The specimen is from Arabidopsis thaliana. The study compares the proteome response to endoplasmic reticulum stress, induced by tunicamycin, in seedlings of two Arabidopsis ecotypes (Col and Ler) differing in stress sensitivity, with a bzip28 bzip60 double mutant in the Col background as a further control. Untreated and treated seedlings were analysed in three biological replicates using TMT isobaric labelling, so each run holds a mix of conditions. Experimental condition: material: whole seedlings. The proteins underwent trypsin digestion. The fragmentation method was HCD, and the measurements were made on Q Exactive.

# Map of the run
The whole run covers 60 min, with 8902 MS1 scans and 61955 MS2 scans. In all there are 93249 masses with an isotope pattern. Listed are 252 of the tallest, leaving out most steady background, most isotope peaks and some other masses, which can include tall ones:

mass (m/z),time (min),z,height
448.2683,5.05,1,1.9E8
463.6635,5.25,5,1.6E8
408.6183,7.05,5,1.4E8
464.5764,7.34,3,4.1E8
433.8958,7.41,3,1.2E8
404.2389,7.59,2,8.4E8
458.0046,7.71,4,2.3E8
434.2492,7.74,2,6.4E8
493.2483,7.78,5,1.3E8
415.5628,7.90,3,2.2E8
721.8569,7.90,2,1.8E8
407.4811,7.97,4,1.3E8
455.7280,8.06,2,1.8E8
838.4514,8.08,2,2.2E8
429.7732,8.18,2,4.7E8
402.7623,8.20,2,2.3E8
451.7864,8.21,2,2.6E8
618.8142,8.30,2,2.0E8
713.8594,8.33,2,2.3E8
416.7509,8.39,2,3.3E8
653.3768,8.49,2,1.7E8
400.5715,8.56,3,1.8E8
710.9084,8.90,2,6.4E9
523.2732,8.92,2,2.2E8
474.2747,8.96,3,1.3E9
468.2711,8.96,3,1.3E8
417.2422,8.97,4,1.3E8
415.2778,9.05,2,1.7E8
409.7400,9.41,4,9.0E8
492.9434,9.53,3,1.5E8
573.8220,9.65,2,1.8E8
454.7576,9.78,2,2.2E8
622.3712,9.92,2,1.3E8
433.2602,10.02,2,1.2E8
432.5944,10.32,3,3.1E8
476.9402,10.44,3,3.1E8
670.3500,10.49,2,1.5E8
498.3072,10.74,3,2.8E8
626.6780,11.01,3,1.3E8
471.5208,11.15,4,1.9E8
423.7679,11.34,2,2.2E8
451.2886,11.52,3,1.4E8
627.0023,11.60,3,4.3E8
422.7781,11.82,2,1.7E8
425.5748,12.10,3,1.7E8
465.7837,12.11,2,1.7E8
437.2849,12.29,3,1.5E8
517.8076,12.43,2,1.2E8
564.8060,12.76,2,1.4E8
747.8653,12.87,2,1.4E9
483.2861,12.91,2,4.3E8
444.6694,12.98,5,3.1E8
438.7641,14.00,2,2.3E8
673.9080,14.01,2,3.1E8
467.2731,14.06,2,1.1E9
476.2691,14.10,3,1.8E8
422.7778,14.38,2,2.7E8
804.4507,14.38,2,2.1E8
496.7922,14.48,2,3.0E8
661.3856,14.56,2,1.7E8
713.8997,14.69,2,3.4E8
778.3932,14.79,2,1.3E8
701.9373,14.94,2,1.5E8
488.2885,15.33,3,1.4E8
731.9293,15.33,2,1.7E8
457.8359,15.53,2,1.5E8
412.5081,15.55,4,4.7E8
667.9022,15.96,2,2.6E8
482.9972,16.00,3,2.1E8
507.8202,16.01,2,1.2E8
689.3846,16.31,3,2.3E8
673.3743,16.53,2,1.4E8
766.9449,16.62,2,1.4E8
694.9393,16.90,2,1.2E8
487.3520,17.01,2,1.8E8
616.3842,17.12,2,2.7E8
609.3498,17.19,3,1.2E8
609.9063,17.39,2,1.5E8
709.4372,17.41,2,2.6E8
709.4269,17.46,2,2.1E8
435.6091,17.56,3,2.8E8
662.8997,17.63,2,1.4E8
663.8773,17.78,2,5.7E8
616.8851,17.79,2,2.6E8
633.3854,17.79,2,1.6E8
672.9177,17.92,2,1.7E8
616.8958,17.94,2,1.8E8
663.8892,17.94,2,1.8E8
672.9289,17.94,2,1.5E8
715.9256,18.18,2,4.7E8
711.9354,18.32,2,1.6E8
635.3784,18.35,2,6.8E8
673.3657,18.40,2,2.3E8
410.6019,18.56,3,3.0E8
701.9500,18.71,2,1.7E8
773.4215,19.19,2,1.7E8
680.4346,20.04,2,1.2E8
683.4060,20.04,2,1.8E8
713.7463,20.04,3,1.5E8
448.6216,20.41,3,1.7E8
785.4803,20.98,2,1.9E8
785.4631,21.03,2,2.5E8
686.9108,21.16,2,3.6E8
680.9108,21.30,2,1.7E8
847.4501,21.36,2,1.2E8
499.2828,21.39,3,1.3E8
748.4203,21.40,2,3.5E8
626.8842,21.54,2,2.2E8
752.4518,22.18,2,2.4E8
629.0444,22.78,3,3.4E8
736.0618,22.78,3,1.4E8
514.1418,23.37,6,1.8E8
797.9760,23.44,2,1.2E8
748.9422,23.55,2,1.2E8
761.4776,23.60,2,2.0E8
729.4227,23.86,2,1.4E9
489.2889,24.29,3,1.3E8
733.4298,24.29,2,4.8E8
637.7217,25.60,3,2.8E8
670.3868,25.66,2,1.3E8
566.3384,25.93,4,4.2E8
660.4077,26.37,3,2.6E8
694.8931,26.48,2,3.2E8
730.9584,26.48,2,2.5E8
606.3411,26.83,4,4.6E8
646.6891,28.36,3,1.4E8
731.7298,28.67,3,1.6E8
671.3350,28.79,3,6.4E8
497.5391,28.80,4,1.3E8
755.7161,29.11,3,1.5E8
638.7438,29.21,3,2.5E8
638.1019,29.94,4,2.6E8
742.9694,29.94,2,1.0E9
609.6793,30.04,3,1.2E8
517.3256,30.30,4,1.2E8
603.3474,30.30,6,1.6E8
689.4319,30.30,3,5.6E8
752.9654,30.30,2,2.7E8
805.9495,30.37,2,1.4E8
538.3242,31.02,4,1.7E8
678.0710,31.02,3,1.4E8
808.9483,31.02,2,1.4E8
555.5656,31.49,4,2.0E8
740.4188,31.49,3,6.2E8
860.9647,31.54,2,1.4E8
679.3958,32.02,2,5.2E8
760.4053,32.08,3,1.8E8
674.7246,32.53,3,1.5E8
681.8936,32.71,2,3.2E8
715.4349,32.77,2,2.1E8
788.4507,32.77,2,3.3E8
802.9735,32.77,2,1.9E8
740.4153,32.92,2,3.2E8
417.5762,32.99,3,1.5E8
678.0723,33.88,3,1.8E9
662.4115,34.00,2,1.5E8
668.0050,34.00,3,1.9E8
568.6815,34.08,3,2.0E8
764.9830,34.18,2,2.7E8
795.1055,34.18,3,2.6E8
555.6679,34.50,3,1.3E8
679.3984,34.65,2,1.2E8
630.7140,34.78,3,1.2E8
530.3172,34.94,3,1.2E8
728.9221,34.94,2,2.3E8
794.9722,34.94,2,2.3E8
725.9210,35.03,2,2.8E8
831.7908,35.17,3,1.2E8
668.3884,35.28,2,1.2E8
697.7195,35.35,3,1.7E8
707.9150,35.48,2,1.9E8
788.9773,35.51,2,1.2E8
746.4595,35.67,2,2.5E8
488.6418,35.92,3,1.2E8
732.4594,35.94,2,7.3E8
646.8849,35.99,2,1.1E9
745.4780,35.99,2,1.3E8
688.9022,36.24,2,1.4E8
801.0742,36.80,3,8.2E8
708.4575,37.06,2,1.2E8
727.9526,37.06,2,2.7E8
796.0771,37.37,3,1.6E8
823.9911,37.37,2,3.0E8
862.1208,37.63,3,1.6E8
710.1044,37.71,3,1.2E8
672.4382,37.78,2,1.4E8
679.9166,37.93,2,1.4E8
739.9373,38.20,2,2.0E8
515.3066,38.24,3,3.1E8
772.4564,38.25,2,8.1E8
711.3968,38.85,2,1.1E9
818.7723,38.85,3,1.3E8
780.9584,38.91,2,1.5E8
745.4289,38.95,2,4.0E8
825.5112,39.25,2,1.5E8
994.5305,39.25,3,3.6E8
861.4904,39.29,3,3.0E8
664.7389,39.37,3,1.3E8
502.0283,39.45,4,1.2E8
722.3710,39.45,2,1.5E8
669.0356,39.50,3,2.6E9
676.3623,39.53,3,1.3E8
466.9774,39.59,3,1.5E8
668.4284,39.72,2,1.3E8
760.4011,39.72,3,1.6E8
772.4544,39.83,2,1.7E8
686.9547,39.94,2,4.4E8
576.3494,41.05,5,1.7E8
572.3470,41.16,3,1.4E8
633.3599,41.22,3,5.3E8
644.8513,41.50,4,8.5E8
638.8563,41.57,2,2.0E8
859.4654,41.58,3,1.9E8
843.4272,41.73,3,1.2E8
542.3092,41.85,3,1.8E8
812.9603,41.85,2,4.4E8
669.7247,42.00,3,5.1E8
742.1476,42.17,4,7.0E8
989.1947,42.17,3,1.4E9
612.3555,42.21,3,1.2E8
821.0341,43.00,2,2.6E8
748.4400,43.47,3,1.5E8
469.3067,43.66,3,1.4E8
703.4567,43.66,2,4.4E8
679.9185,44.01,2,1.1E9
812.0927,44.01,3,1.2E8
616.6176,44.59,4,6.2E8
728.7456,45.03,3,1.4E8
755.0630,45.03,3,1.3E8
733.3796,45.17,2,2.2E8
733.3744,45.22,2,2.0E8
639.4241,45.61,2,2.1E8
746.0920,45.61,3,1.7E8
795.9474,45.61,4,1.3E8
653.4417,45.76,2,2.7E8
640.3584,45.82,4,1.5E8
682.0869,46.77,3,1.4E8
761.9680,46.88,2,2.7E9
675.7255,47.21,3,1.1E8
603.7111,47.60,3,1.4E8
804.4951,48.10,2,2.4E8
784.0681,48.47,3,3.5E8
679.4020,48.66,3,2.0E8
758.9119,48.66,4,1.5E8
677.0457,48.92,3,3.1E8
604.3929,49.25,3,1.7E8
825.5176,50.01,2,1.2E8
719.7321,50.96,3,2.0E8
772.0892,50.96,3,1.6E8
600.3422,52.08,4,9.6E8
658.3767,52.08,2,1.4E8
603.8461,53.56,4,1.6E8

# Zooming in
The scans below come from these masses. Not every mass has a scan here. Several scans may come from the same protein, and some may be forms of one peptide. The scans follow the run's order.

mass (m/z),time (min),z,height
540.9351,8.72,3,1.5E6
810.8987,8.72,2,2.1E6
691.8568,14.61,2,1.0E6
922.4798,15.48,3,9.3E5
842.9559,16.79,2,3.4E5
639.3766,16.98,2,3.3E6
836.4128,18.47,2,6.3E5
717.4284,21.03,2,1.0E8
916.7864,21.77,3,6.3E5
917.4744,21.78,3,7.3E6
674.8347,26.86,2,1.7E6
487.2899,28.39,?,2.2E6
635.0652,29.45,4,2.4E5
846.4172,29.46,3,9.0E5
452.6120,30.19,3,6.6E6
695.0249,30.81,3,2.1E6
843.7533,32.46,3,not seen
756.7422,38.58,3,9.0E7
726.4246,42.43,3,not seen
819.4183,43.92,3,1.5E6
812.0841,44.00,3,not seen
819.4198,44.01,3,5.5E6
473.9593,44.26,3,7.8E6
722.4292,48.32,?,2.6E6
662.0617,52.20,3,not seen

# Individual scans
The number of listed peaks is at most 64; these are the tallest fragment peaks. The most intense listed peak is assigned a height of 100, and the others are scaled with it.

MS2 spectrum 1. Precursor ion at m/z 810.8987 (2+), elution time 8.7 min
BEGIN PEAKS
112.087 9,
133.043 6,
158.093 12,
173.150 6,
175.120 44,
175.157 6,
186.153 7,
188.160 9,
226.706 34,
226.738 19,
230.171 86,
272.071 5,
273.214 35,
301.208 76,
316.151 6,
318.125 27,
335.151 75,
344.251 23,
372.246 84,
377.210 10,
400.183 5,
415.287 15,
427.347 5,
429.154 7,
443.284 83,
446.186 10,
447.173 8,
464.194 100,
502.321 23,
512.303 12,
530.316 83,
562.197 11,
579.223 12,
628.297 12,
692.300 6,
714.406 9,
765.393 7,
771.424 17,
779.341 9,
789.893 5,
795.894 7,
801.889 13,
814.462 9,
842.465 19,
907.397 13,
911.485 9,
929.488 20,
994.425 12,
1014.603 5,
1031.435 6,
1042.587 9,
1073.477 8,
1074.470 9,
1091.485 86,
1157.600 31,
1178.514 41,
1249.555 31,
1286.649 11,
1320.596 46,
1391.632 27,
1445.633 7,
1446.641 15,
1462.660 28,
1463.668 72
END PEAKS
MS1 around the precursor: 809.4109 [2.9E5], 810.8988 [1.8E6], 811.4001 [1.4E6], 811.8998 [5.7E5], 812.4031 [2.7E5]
What each peak is: {"175.120": "y1", "335.151": "y2", "464.194": "y3", "579.223": "y4", "692.300": "y5", "779.341": "y6", "907.397": "y8", "994.425": "y9", "1091.485": "y10", "1178.514": "y11", "1249.555": "y12", "1320.596": "y13", "301.208": "b1", "372.246": "b2", "443.284": "b3", "530.316": "b4", "714.406": "b6", "771.424": "b7", "842.465": "b8", "929.488": "b9", "1042.587": "b10", "1157.600": "b11", "1286.649": "b12", "158.093": "y1-NH3", "318.125": "y2-NH3", "446.186": "y3-H2O", "447.173": "y3-NH3", "562.197": "y4-NH3", "1073.477": "y10-H2O", "512.303": "b4-H2O", "911.485": "b9-H2O", "273.214": "a1", "344.251": "a2", "415.287": "a3", "502.321": "a4", "814.462": "a8", "801.889": "prec-H2O(2+)", "316.151": "internal-SLD", "400.183": "internal-PSGAS", "112.087": "immonium R-NH3", "133.043": "immonium C(cam)", "230.171": "intact tag", "1074.470": "y10-H2O iso1"}
Peptide: [TMT6plex]-AAASPSGASLDEC[Carbamidomethyl]R, 0.90

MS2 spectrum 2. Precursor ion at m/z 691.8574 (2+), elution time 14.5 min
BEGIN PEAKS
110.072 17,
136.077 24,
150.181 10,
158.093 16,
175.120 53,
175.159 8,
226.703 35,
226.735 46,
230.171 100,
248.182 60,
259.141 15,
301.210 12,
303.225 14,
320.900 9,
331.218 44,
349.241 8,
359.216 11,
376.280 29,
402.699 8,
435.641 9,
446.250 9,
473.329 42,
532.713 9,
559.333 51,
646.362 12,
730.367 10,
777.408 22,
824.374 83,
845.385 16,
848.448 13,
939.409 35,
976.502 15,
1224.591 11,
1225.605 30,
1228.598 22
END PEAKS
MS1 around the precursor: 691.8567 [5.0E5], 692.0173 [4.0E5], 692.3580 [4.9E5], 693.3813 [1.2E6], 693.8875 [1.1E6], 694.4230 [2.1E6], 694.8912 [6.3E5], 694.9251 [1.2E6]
What each peak is: {"175.120": "y1", "824.374": "y7", "939.409": "y8", "331.218": "b1", "559.333": "b3", "646.362": "b4", "777.408": "b5", "848.448": "b6", "976.502": "b7", "158.093": "y1-NH3", "259.141": "y2-NH3", "303.225": "a1", "230.171": "intact tag"}
Peptide: [TMT6plex]-TIN[Deamidated]SMAQMTR, 0.99

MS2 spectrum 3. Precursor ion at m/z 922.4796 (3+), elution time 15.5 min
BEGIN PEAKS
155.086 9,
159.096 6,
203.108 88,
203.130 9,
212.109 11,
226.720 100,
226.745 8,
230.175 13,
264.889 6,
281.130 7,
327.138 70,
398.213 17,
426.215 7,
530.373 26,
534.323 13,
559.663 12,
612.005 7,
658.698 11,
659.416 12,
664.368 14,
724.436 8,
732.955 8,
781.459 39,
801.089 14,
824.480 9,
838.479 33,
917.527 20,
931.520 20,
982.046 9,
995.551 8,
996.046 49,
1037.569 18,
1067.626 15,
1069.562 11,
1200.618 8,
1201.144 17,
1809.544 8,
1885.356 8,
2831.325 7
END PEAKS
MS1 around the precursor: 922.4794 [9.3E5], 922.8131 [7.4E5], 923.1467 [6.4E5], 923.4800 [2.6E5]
What each peak is: {"203.108": "y2", "530.373": "b3(2+)", "659.416": "b5(2+)", "781.459": "b7(2+)", "838.479": "b8(2+)", "931.520": "b9(2+)", "996.046": "b10(2+)", "1069.562": "b11(2+)", "212.109": "internal-PGG", "327.138": "internal-PGGD", "426.215": "internal-PGGDV", "159.096": "immonium W", "230.175": "intact tag"}
Peptide: [TMT6plex]-K[TMT6plex]K[TMT6plex]DEEEDNWEM[Oxidation]PGGDVPS, 0.90

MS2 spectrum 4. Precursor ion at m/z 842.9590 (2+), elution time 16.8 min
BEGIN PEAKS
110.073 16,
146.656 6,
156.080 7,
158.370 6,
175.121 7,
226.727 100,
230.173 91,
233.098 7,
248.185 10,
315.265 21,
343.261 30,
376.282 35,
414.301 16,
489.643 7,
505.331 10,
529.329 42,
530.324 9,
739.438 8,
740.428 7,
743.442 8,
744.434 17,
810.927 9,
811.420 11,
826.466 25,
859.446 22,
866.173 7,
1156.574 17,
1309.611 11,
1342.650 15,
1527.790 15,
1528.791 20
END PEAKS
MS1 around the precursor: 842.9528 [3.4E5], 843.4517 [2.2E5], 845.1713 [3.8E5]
What each peak is: {"376.282": "y1", "505.331": "y2", "739.438": "y4", "826.466": "y5", "1156.574": "y8", "1342.650": "y10", "343.261": "b1", "414.301": "b2", "529.329": "b3", "744.434": "b5", "859.446": "b6", "1309.611": "b10", "315.265": "a1", "230.173": "intact tag", "530.324": "b3 iso1", "740.428": "y4 iso1"}
Peptide: [TMT6plex]-IADSQDSSFEK[TMT6plex], 0.99

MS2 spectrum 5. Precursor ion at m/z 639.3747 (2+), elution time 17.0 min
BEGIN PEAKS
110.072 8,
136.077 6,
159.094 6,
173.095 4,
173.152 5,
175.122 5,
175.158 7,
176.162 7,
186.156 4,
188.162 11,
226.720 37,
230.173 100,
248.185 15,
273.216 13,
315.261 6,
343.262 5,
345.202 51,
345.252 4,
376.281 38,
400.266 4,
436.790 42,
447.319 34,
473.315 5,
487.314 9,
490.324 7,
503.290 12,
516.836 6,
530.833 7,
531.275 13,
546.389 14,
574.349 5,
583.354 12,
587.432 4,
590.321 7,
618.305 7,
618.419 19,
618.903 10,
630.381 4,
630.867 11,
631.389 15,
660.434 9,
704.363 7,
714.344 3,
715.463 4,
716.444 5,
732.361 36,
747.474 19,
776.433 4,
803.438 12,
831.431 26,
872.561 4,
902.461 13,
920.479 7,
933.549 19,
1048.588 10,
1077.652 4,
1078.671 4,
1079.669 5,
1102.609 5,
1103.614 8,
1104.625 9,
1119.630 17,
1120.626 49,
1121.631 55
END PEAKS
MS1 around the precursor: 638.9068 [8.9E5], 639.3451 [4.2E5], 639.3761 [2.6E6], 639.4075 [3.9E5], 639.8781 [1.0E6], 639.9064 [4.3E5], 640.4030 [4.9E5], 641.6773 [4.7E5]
What each peak is: {"376.281": "y1", "447.319": "y2", "546.389": "y3", "660.434": "y4", "747.474": "y5", "933.549": "y6", "345.202": "b1", "732.361": "b4", "831.431": "b5", "902.461": "b6", "714.344": "b4-H2O", "503.290": "a2", "590.321": "a3", "704.363": "a4", "803.438": "a5", "630.867": "prec-NH3(2+)", "159.094": "immonium W", "230.173": "intact tag"}
Peptide: [TMT6plex]-DWSNVAK[TMT6plex], 0.99

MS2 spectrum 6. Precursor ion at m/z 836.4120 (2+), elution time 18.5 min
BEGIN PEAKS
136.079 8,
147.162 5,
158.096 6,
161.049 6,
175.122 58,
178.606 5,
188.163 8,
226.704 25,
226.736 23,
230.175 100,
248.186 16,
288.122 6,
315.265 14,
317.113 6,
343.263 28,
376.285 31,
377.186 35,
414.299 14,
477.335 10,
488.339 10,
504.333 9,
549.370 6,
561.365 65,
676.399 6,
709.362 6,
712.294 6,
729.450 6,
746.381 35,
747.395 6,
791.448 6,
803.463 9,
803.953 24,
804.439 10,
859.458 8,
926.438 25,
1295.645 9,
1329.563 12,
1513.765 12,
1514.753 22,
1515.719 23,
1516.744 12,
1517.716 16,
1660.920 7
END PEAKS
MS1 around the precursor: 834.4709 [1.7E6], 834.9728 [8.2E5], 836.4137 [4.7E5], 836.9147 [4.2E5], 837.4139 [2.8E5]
What each peak is: {"175.122": "y1", "377.186": "y3", "712.294": "y6", "926.438": "y8", "1329.563": "y12", "343.263": "b1", "414.299": "b2", "746.381": "b5", "859.458": "b6", "1295.645": "b10", "158.096": "y1-NH3", "315.265": "a1", "136.079": "immonium Y", "230.175": "intact tag", "747.395": "b5 iso1"}
Peptide: [TMT6plex]-LAC[Carbamidomethyl]GDLTGYDSDR, 0.99

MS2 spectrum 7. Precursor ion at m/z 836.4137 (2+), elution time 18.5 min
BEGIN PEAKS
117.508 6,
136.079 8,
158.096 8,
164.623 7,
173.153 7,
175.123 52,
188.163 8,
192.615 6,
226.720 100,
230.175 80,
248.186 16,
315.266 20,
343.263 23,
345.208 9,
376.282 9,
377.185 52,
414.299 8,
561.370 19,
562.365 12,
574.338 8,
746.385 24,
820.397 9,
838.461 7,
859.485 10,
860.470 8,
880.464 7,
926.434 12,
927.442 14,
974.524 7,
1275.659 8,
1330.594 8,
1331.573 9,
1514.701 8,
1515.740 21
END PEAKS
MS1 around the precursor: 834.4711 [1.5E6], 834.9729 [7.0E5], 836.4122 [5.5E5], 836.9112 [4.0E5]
The same precursor as scan 6 and at about the same time. Shared peaks include scan 6's b1, b2, b5, y1, y3 and y8.
What each peak is: {"175.123": "y1", "377.185": "y3", "926.434": "y8", "343.263": "b1", "414.299": "b2", "574.338": "b3", "746.385": "b5", "859.485": "b6", "158.096": "y1-NH3", "315.266": "a1", "136.079": "immonium Y", "230.175": "intact tag"}
Peptide: [TMT6plex]-LAC[Carbamidomethyl]GDLTGYDSDR, 0.99

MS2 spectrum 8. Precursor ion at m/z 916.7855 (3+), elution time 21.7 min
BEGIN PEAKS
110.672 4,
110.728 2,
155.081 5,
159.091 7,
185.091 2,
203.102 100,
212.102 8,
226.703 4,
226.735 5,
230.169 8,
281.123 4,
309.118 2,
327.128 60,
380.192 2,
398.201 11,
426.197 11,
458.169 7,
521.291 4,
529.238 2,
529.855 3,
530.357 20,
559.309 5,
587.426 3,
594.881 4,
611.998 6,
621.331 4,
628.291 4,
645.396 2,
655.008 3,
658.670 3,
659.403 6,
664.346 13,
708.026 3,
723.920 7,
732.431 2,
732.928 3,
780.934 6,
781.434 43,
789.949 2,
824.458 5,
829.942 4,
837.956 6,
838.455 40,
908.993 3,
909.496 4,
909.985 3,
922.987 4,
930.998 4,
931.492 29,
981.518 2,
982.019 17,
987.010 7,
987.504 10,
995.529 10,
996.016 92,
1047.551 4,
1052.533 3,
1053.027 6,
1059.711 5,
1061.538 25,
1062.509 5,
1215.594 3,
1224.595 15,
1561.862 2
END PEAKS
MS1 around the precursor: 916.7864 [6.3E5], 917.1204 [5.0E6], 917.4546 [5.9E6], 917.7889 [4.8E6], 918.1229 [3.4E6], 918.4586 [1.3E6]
What each peak is: none made
Peptide: not identified

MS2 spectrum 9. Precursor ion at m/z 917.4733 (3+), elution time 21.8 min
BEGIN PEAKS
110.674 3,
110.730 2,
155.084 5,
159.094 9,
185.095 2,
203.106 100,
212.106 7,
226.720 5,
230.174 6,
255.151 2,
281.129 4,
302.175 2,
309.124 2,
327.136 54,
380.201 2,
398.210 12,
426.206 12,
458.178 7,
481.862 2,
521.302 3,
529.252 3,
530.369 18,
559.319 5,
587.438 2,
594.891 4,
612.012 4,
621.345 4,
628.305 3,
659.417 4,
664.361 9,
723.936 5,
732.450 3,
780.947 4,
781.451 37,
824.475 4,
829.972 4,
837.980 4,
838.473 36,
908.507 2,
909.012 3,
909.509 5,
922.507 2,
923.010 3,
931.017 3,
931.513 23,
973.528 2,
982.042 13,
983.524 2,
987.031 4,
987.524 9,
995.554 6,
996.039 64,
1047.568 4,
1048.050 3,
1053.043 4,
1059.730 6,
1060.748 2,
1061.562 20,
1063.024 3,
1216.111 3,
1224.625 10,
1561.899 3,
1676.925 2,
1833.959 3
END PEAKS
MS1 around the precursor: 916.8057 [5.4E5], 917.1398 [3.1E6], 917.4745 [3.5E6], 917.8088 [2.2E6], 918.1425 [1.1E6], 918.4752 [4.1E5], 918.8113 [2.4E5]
What each peak is: {"203.106": "y2", "302.175": "y3", "628.305": "y7", "587.438": "b1", "1059.730": "b3", "530.369": "b3(2+)", "594.891": "b4(2+)", "659.417": "b5(2+)", "723.936": "b6(2+)", "1561.899": "b7", "781.451": "b7(2+)", "838.473": "b8(2+)", "931.513": "b9(2+)", "996.039": "b10(2+)", "1061.562": "b11(2+)", "1224.625": "b15(2+)", "185.095": "y2-H2O", "922.507": "b9-H2O(2+)", "923.010": "b9-NH3(2+)", "987.031": "b10-H2O(2+)", "987.524": "b10-NH3(2+)", "1053.043": "b11-NH3(2+)", "1216.111": "b15-NH3(2+)", "155.084": "internal-PG", "212.106": "internal-PGG", "327.136": "internal-PGGD", "426.206": "internal-PGGDV", "159.094": "immonium W", "230.174": "intact tag", "1060.748": "b3 iso1"}
Peptide: [TMT6plex]-K[TMT6plex]K[TMT6plex]DEEEDNWEMPGGDVPS as its M+1 isotope, 0.99

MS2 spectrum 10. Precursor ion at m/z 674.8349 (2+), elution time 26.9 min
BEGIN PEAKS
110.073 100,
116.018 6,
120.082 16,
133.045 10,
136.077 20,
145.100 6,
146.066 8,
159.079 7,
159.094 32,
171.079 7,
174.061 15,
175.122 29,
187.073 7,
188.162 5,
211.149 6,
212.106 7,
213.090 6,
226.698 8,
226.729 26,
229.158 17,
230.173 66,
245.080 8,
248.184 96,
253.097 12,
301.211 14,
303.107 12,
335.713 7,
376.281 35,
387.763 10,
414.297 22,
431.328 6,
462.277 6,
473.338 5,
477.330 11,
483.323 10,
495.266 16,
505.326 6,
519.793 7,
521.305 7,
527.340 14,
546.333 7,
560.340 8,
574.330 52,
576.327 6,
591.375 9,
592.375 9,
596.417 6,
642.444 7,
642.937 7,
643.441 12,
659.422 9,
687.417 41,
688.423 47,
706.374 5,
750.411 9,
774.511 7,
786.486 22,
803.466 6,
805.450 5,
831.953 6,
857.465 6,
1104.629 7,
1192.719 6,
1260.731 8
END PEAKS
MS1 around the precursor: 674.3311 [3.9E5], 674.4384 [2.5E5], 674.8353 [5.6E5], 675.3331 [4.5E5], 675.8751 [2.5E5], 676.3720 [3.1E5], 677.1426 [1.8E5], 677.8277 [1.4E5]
What each peak is: {"376.281": "y1", "477.330": "y2", "591.375": "y3", "688.423": "y4", "803.466": "y5", "495.266": "y6(2+)", "174.061": "b1", "303.107": "b2", "574.330": "y3-NH3", "335.713": "y4-H2O(2+)", "146.066": "a1", "159.094": "immonium W", "230.173": "intact tag"}
Peptide: [Acetyl]-MEGWDPNTK[TMT6plex], 0.99

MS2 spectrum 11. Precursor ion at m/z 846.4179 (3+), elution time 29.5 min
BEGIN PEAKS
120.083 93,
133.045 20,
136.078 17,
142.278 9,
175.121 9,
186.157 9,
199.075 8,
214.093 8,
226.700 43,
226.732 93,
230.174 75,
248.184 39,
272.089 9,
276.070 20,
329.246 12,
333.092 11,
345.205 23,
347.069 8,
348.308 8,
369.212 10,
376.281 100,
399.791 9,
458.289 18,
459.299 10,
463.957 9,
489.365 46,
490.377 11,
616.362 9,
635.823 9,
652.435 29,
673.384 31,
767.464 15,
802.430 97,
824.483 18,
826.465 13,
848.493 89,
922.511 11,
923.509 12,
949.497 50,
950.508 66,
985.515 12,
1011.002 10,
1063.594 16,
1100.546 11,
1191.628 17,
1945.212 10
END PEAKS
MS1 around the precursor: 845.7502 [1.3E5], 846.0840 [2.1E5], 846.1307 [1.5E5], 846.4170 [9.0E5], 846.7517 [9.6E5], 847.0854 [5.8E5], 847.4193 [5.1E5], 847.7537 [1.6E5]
What each peak is: {"376.281": "y1", "489.365": "y2", "652.435": "y3", "767.464": "y4", "824.483": "y5", "329.246": "b1", "458.289": "b2", "673.384": "b4", "802.430": "b5", "949.497": "b6", "1191.628": "b8", "276.070": "internal-C[Carbamidomethyl]D", "333.092": "internal-DC[Carbamidomethyl]G", "120.083": "immonium F", "133.045": "immonium C(cam)", "136.078": "immonium Y", "230.174": "intact tag", "459.299": "b2 iso1", "490.377": "y2 iso1"}
Peptide: [TMT6plex]-VESQEFIESC[Carbamidomethyl]DC[Carbamidomethyl]GDYLK[TMT6plex], 0.99

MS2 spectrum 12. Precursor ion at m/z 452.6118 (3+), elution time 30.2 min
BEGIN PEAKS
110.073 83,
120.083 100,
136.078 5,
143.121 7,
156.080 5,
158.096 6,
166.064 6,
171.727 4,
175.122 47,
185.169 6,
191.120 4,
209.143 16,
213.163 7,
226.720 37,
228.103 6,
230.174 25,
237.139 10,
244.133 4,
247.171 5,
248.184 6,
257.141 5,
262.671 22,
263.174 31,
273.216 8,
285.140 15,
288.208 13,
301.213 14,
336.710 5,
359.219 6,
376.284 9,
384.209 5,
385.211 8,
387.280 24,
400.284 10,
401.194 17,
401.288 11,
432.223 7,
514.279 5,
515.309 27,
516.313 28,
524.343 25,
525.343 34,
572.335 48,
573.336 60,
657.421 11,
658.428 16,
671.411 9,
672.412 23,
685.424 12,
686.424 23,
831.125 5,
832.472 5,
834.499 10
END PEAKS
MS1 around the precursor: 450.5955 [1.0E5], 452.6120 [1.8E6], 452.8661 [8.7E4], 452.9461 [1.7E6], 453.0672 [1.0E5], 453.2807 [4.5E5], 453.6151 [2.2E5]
What each peak is: {"175.122": "y1", "288.208": "y2", "387.280": "y3", "524.343": "y4", "262.671": "y4(2+)", "671.411": "y5", "301.213": "b1", "400.284": "b2", "515.309": "b3", "572.335": "b4", "685.424": "b5", "158.096": "y1-NH3", "273.216": "a1", "657.421": "a5", "185.169": "internal-VL-CO", "209.143": "internal-HV-CO", "213.163": "internal-VL", "237.139": "internal-HV", "257.141": "internal-FH-CO", "285.140": "internal-FH", "384.209": "internal-FHV", "385.211": "internal-VDGI", "110.073": "immonium H", "120.083": "immonium F", "230.174": "intact tag"}
Peptide: [TMT6plex]-AVDGIFHVLR, 0.99

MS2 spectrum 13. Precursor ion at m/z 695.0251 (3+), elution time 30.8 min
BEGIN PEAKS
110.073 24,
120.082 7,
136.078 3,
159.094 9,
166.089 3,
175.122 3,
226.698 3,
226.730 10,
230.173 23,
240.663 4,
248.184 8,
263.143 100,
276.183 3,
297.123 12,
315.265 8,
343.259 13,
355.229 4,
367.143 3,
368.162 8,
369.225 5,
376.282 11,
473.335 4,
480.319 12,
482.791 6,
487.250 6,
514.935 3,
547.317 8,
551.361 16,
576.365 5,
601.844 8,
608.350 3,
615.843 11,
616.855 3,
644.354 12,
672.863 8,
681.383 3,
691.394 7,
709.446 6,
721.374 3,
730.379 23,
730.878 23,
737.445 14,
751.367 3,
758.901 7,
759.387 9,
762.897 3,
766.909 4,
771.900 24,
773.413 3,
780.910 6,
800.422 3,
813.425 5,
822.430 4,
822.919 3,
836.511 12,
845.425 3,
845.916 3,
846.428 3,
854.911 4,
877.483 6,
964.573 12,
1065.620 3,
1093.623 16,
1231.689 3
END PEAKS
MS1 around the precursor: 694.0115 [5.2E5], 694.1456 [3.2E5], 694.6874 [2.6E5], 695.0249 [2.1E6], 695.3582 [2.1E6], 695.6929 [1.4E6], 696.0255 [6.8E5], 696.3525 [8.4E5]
What each peak is: {"166.089": "y1", "263.143": "y2", "343.259": "b1", "480.319": "b2", "240.663": "b2(2+)", "551.361": "b3", "276.183": "b3(2+)", "737.445": "b4", "369.225": "b4(2+)", "836.511": "b5", "964.573": "b6", "482.791": "b6(2+)", "1093.623": "b7", "547.317": "b7(2+)", "615.843": "b8(2+)", "644.354": "b9(2+)", "672.863": "b10(2+)", "730.379": "b11(2+)", "780.910": "b12(2+)", "721.374": "b11-H2O(2+)", "771.900": "b12-H2O(2+)", "845.425": "b13-H2O(2+)", "845.916": "b13-NH3(2+)", "315.265": "a1", "709.446": "a4", "1065.620": "a7", "367.143": "internal-HGGD", "110.073": "immonium H", "120.082": "immonium F", "159.094": "immonium W", "230.173": "intact tag", "730.878": "b11(2+) iso1", "846.428": "b13-NH3(2+) iso1"}
Peptide: [TMT6plex]-IHAWVQEHGGDTM[Oxidation]IPF, 0.99

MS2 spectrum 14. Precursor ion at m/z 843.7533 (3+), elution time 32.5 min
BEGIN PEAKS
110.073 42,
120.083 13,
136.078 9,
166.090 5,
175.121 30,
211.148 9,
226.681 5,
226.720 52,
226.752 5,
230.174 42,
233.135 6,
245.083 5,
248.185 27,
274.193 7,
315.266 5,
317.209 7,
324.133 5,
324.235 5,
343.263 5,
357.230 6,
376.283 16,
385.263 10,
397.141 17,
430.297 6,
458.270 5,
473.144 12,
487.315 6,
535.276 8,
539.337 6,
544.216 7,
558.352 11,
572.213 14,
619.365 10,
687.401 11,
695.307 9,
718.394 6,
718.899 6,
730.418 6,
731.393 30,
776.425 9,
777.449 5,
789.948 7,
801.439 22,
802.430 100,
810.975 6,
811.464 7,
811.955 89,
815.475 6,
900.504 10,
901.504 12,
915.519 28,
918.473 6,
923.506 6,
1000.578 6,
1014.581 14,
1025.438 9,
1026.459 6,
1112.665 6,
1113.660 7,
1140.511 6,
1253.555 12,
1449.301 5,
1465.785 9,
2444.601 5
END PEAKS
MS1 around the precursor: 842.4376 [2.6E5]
What each peak is: {"175.121": "y1", "274.193": "y2", "535.276": "y4", "695.307": "y5", "1025.438": "y8", "1253.555": "y10", "317.209": "b1", "430.297": "b2", "487.315": "b3", "558.352": "b4", "687.401": "b5", "802.430": "b6", "915.519": "b7", "1014.581": "b8", "357.230": "y3-H2O", "230.174": "intact tag"}
Peptide: [TMT6plex]-SIGAEDIVM[Oxidation]LNNGC[Carbamidomethyl]LC[Carbamidomethyl]C[Carbamidomethyl]TVR as its M+2 isotope, 0.90 / [TMT6plex]-SIGAEDIVM[Oxidation]LNN[Deamidated]GC[Carbamidomethyl]LC[Carbamidomethyl]C[Carbamidomethyl]TVR as its M+1 isotope, 0.05
The extra dalton could be deamidation or an isotope peak.

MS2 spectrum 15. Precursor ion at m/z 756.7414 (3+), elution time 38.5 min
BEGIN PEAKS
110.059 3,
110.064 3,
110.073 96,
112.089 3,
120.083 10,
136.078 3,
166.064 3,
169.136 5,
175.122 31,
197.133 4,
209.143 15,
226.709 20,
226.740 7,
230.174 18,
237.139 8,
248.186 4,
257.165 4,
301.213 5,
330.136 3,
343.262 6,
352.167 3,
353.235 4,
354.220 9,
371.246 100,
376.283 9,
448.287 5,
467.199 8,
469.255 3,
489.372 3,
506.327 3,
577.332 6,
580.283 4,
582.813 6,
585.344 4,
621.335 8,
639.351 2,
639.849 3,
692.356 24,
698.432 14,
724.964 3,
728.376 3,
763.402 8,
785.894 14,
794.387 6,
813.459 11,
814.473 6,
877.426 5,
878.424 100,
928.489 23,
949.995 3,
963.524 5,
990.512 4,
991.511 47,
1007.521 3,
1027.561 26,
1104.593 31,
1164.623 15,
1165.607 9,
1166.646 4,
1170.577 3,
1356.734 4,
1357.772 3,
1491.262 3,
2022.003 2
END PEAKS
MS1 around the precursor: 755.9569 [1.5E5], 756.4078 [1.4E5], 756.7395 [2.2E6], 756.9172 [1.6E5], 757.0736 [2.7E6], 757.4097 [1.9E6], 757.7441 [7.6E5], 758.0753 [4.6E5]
What each peak is: {"175.122": "y1", "371.246": "y3", "585.344": "y5", "698.432": "y6", "813.459": "y7", "928.489": "y8", "1027.561": "y9", "1164.623": "y10", "582.813": "y10(2+)", "639.351": "y11(2+)", "301.213": "b1", "448.287": "b2", "577.332": "b3", "692.356": "b4", "763.402": "b5", "878.424": "b6", "991.511": "b7", "1104.593": "b8", "621.335": "b9(2+)", "728.376": "b11(2+)", "785.894": "b12(2+)", "257.165": "y2-NH3", "353.235": "y3-H2O", "354.220": "y3-NH3", "469.255": "y4-NH3", "963.524": "a7", "169.136": "internal-PV-CO", "197.133": "internal-PV", "209.143": "internal-HV-CO", "237.139": "internal-HV", "330.136": "internal-VDD", "352.167": "internal-HVD", "467.199": "internal-HVDD", "110.073": "immonium H", "112.089": "immonium R-NH3", "120.083": "immonium F", "230.174": "intact tag", "639.849": "y11(2+) iso1", "814.473": "y7 iso1"}
Peptide: [TMT6plex]-AFEDADIIHVDDIVDPVR, 0.99

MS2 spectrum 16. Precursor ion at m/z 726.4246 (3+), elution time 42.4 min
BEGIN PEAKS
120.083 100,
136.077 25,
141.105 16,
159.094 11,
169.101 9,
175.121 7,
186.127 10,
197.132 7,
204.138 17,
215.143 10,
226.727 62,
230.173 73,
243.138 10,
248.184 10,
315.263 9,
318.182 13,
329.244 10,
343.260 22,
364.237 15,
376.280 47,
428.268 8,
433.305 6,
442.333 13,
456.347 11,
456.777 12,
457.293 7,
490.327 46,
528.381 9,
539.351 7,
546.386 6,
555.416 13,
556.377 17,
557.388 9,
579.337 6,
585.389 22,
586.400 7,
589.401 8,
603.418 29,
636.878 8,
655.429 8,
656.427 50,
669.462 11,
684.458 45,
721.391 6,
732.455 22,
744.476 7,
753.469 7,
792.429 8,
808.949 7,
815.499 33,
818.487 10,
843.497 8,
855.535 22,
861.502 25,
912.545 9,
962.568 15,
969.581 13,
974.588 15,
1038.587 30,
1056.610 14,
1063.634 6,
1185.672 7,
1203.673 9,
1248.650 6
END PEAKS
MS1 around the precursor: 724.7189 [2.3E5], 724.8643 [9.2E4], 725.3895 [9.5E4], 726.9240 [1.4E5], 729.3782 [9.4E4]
What each peak is: {"376.280": "y1", "490.327": "y2", "603.418": "y3", "732.455": "y4", "861.502": "y5", "974.588": "y6", "343.260": "b1", "456.347": "b2", "585.389": "b3", "656.427": "b4", "855.535": "b6", "912.545": "b7", "969.581": "b8", "1056.610": "b9", "1203.673": "b10", "586.400": "y3-NH3", "843.497": "y5-H2O", "1038.587": "b9-H2O", "1185.672": "b10-H2O", "315.263": "a1", "557.388": "a3", "215.143": "internal-IE-CO", "243.138": "internal-IE", "120.083": "immonium F", "230.173": "intact tag"}
Peptide: [TMT6plex]-LIEAAQGGSFLEELNK[TMT6plex], 0.99

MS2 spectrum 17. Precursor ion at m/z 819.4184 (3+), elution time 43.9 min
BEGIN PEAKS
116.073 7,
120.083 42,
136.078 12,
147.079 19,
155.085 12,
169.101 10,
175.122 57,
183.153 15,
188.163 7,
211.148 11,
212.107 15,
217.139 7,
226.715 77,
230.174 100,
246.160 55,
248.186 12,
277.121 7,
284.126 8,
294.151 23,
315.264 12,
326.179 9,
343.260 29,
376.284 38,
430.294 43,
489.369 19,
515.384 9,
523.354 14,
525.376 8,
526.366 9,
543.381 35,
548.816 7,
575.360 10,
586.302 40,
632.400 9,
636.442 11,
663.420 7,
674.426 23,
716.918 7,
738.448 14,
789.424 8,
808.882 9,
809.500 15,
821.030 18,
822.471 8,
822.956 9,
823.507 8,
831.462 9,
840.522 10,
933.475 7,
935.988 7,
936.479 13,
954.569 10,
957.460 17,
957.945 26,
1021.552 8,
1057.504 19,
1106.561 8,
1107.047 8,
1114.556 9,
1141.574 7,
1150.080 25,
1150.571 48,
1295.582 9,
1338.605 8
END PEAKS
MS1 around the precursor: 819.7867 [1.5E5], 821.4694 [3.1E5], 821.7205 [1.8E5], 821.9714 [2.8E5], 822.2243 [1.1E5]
What each peak is: {"175.122": "y1", "246.160": "y2", "586.302": "y5", "808.882": "y13(2+)", "1057.504": "y18(2+)", "343.260": "b1", "430.294": "b2", "543.381": "b3", "840.522": "b6", "954.569": "b7", "1338.605": "y11-NH3", "525.376": "b3-H2O", "315.264": "a1", "515.384": "a3", "120.083": "immonium F", "230.174": "intact tag"}
Peptide: [TMT6plex]-LSIPAENFPFC[Carbamidomethyl]TIEPNEAR and a sodium ion in place of a proton (+21.982 Da), position not fixed by the fragments, 0.40

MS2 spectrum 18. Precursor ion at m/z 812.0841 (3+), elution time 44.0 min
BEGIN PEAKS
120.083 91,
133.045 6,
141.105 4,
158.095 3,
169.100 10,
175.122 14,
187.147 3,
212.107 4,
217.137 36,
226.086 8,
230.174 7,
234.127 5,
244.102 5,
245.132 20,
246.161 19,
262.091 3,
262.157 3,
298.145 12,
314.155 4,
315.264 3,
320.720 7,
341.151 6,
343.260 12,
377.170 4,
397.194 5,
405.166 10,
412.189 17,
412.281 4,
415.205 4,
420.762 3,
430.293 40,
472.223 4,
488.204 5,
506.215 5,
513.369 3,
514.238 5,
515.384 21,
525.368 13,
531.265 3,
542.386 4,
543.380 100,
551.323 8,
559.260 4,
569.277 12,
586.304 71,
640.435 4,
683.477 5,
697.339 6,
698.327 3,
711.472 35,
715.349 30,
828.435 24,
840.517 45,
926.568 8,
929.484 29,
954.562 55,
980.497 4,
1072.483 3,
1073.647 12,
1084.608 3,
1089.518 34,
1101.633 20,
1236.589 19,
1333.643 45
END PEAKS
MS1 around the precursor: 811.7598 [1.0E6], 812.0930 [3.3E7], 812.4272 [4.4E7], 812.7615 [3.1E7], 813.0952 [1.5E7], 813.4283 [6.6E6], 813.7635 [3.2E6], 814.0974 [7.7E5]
What each peak is: {"175.122": "y1", "246.161": "y2", "586.304": "y5", "715.349": "y6", "828.435": "y7", "929.484": "y8", "1089.518": "y9", "1236.589": "y10", "1333.643": "y11", "343.260": "b1", "430.293": "b2", "543.380": "b3", "640.435": "b4", "711.472": "b5", "840.517": "b6", "954.562": "b7", "1101.633": "b8", "158.095": "y1-NH3", "472.223": "y4-NH3", "569.277": "y5-NH3", "697.339": "y6-H2O", "698.327": "y6-NH3", "1072.483": "y9-NH3", "412.281": "b2-H2O", "525.368": "b3-H2O", "1084.608": "b8-NH3", "315.264": "a1", "515.384": "a3", "683.477": "a5", "926.568": "a7", "1073.647": "a8", "141.105": "internal-PA-CO", "169.100": "internal-PA", "212.107": "internal-PN", "217.137": "internal-FP-CO", "226.086": "internal-EN-H2O", "244.102": "internal-EN", "245.132": "internal-FP", "262.091": "internal-C[Carbamidomethyl]T", "298.145": "internal-PAE", "341.151": "internal-EPN", "405.166": "internal-PFC[Carbamidomethyl]", "412.189": "internal-PAEN", "506.215": "internal-PFC[Carbamidomethyl]T", "559.260": "internal-PAENF", "120.083": "immonium F", "133.045": "immonium C(cam)", "230.174": "intact tag"}
Peptide: [TMT6plex]-LSIPAENFPFC[Carbamidomethyl]TIEPNEAR, 0.90

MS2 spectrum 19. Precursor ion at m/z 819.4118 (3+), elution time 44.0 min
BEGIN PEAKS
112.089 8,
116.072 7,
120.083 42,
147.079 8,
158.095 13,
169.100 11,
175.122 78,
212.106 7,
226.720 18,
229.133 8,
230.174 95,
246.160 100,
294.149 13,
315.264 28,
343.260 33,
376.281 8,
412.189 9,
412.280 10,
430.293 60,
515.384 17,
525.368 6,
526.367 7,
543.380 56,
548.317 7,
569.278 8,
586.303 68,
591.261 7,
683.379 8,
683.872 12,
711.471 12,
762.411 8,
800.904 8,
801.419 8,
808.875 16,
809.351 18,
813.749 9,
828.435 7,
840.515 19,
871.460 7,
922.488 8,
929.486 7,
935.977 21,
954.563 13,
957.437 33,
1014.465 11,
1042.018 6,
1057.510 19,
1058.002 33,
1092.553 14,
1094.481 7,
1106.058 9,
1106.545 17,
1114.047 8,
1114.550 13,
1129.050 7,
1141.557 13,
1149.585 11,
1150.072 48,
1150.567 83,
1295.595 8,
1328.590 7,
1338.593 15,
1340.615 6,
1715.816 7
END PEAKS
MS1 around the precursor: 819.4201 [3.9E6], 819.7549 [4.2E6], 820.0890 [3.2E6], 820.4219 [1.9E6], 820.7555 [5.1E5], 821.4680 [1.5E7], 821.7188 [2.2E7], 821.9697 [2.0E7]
What each peak is: none made
Peptide: unassigned

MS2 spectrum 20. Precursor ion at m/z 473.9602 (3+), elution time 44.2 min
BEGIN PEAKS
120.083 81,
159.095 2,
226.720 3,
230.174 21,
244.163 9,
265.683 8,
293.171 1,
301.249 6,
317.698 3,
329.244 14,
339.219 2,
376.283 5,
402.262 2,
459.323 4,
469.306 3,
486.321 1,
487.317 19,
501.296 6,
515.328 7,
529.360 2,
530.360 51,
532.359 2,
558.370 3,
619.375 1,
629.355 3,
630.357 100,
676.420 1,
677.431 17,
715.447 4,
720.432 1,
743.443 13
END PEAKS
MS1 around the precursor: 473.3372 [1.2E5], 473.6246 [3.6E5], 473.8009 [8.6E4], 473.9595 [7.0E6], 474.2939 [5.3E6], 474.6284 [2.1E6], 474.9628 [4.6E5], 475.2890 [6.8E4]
What each peak is: none made
Peptide: unidentified

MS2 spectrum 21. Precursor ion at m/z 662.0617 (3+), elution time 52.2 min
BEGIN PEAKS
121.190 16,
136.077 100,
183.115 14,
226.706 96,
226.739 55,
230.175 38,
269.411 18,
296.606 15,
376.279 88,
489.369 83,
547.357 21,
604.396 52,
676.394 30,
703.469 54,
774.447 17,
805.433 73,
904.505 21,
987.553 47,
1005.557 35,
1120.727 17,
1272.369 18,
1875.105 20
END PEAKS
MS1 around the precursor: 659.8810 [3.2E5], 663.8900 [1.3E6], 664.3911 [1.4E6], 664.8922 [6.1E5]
What each peak is: {"376.279": "y1", "489.369": "y2", "604.396": "y3", "703.469": "y4", "547.357": "b3", "676.394": "b4", "805.433": "b5", "904.505": "b6", "1005.557": "b7", "987.553": "b7-H2O", "136.077": "immonium Y", "230.175": "intact tag"}
Peptide: [TMT6plex]-LGFEEVTYIVDLK[TMT6plex], 0.99

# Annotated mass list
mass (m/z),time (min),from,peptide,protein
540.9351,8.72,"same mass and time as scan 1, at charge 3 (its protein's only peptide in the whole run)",[TMT6plex]-AAASPSGASLDEC[Carbamidomethyl]R,APY1 (rests on one peptide)
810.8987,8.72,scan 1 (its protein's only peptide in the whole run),[TMT6plex]-AAASPSGASLDEC[Carbamidomethyl]R,APY1 (rests on one peptide)
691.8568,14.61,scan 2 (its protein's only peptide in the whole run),[TMT6plex]-TIN[Deamidated]SMAQMTR,CobW C-terminal domain-containing protein (A0A654ESB2) (rests on one peptide)
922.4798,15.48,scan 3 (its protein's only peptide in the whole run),[TMT6plex]-K[TMT6plex]K[TMT6plex]DEEEDNWEM[Oxidation]PGGDVPS,hypothetical protein (A0A7G2ENT5) (rests on one peptide)
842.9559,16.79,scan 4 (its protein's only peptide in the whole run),[TMT6plex]-IADSQDSSFEK[TMT6plex],CLPR1 (rests on one peptide)
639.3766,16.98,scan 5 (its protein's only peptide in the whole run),[TMT6plex]-DWSNVAK[TMT6plex],At1g14010 (rests on one peptide)
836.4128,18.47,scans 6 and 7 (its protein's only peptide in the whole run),[TMT6plex]-LAC[Carbamidomethyl]GDLTGYDSDR,Putative tRNA (cytidine(32)/guanosine(34)-2'-O)-methyltransferase (B9DGA2) (rests on one peptide)
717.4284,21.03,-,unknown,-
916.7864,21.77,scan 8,unknown,-
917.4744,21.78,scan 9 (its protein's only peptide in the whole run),[TMT6plex]-K[TMT6plex]K[TMT6plex]DEEEDNWEMPGGDVPS as its M+1 isotope,hypothetical protein (A0A7G2ENT5) (rests on one peptide)
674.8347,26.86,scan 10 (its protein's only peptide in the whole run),[Acetyl]-MEGWDPNTK[TMT6plex],At1g27530 (rests on one peptide)
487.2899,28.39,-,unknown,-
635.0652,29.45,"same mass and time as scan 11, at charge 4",[TMT6plex]-VESQEFIESC[Carbamidomethyl]DC[Carbamidomethyl]GDYLK[TMT6plex],CUL3A
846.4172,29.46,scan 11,[TMT6plex]-VESQEFIESC[Carbamidomethyl]DC[Carbamidomethyl]GDYLK[TMT6plex],CUL3A
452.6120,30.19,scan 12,[TMT6plex]-AVDGIFHVLR,YchF1
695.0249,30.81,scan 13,[TMT6plex]-IHAWVQEHGGDTM[Oxidation]IPF,YchF1
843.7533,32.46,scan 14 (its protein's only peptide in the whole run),[TMT6plex]-SIGAEDIVM[Oxidation]LNNGC[Carbamidomethyl]LC[Carbamidomethyl]C[Carbamidomethyl]TVR as its M+2 isotope,CobW C-terminal domain-containing protein (A0A654ESB2) (rests on one peptide)
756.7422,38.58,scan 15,[TMT6plex]-AFEDADIIHVDDIVDPVR,YchF1
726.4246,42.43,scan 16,[TMT6plex]-LIEAAQGGSFLEELNK[TMT6plex],CUL3A
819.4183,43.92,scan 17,[TMT6plex]-LSIPAENFPFC[Carbamidomethyl]TIEPNEAR with a sodium ion in place of a proton (+21.982 Da); the site is not settled (only a guess),"YchF1, if the peptide is right"
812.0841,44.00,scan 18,[TMT6plex]-LSIPAENFPFC[Carbamidomethyl]TIEPNEAR,YchF1
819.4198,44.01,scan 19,unknown,-
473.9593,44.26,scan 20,unknown,-
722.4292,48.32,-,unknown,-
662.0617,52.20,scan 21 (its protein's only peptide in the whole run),[TMT6plex]-LGFEEVTYIVDLK[TMT6plex],SCP2 (rests on one peptide)

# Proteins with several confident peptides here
- Scans 2 and 14: 2 peptides of CobW C-terminal domain-containing protein (At1g80480, A0A654ESB2). These scans cover residues 139-158 and 268-277 of its 444 residues.
- Scans 11 and 16: 2 peptides of Cullin-3A (CUL3A, Q9ZVH4). These scans cover residues 86-101 and 210-226 of its 732 residues.
- Scans 12, 13, 15 and 18: 4 peptides of Obg-like ATPase 1 (YchF1, Q9SA73). These scans cover residues 47-65, 118-145 and 247-262 of its 394 residues. Scan 17 may belong here too.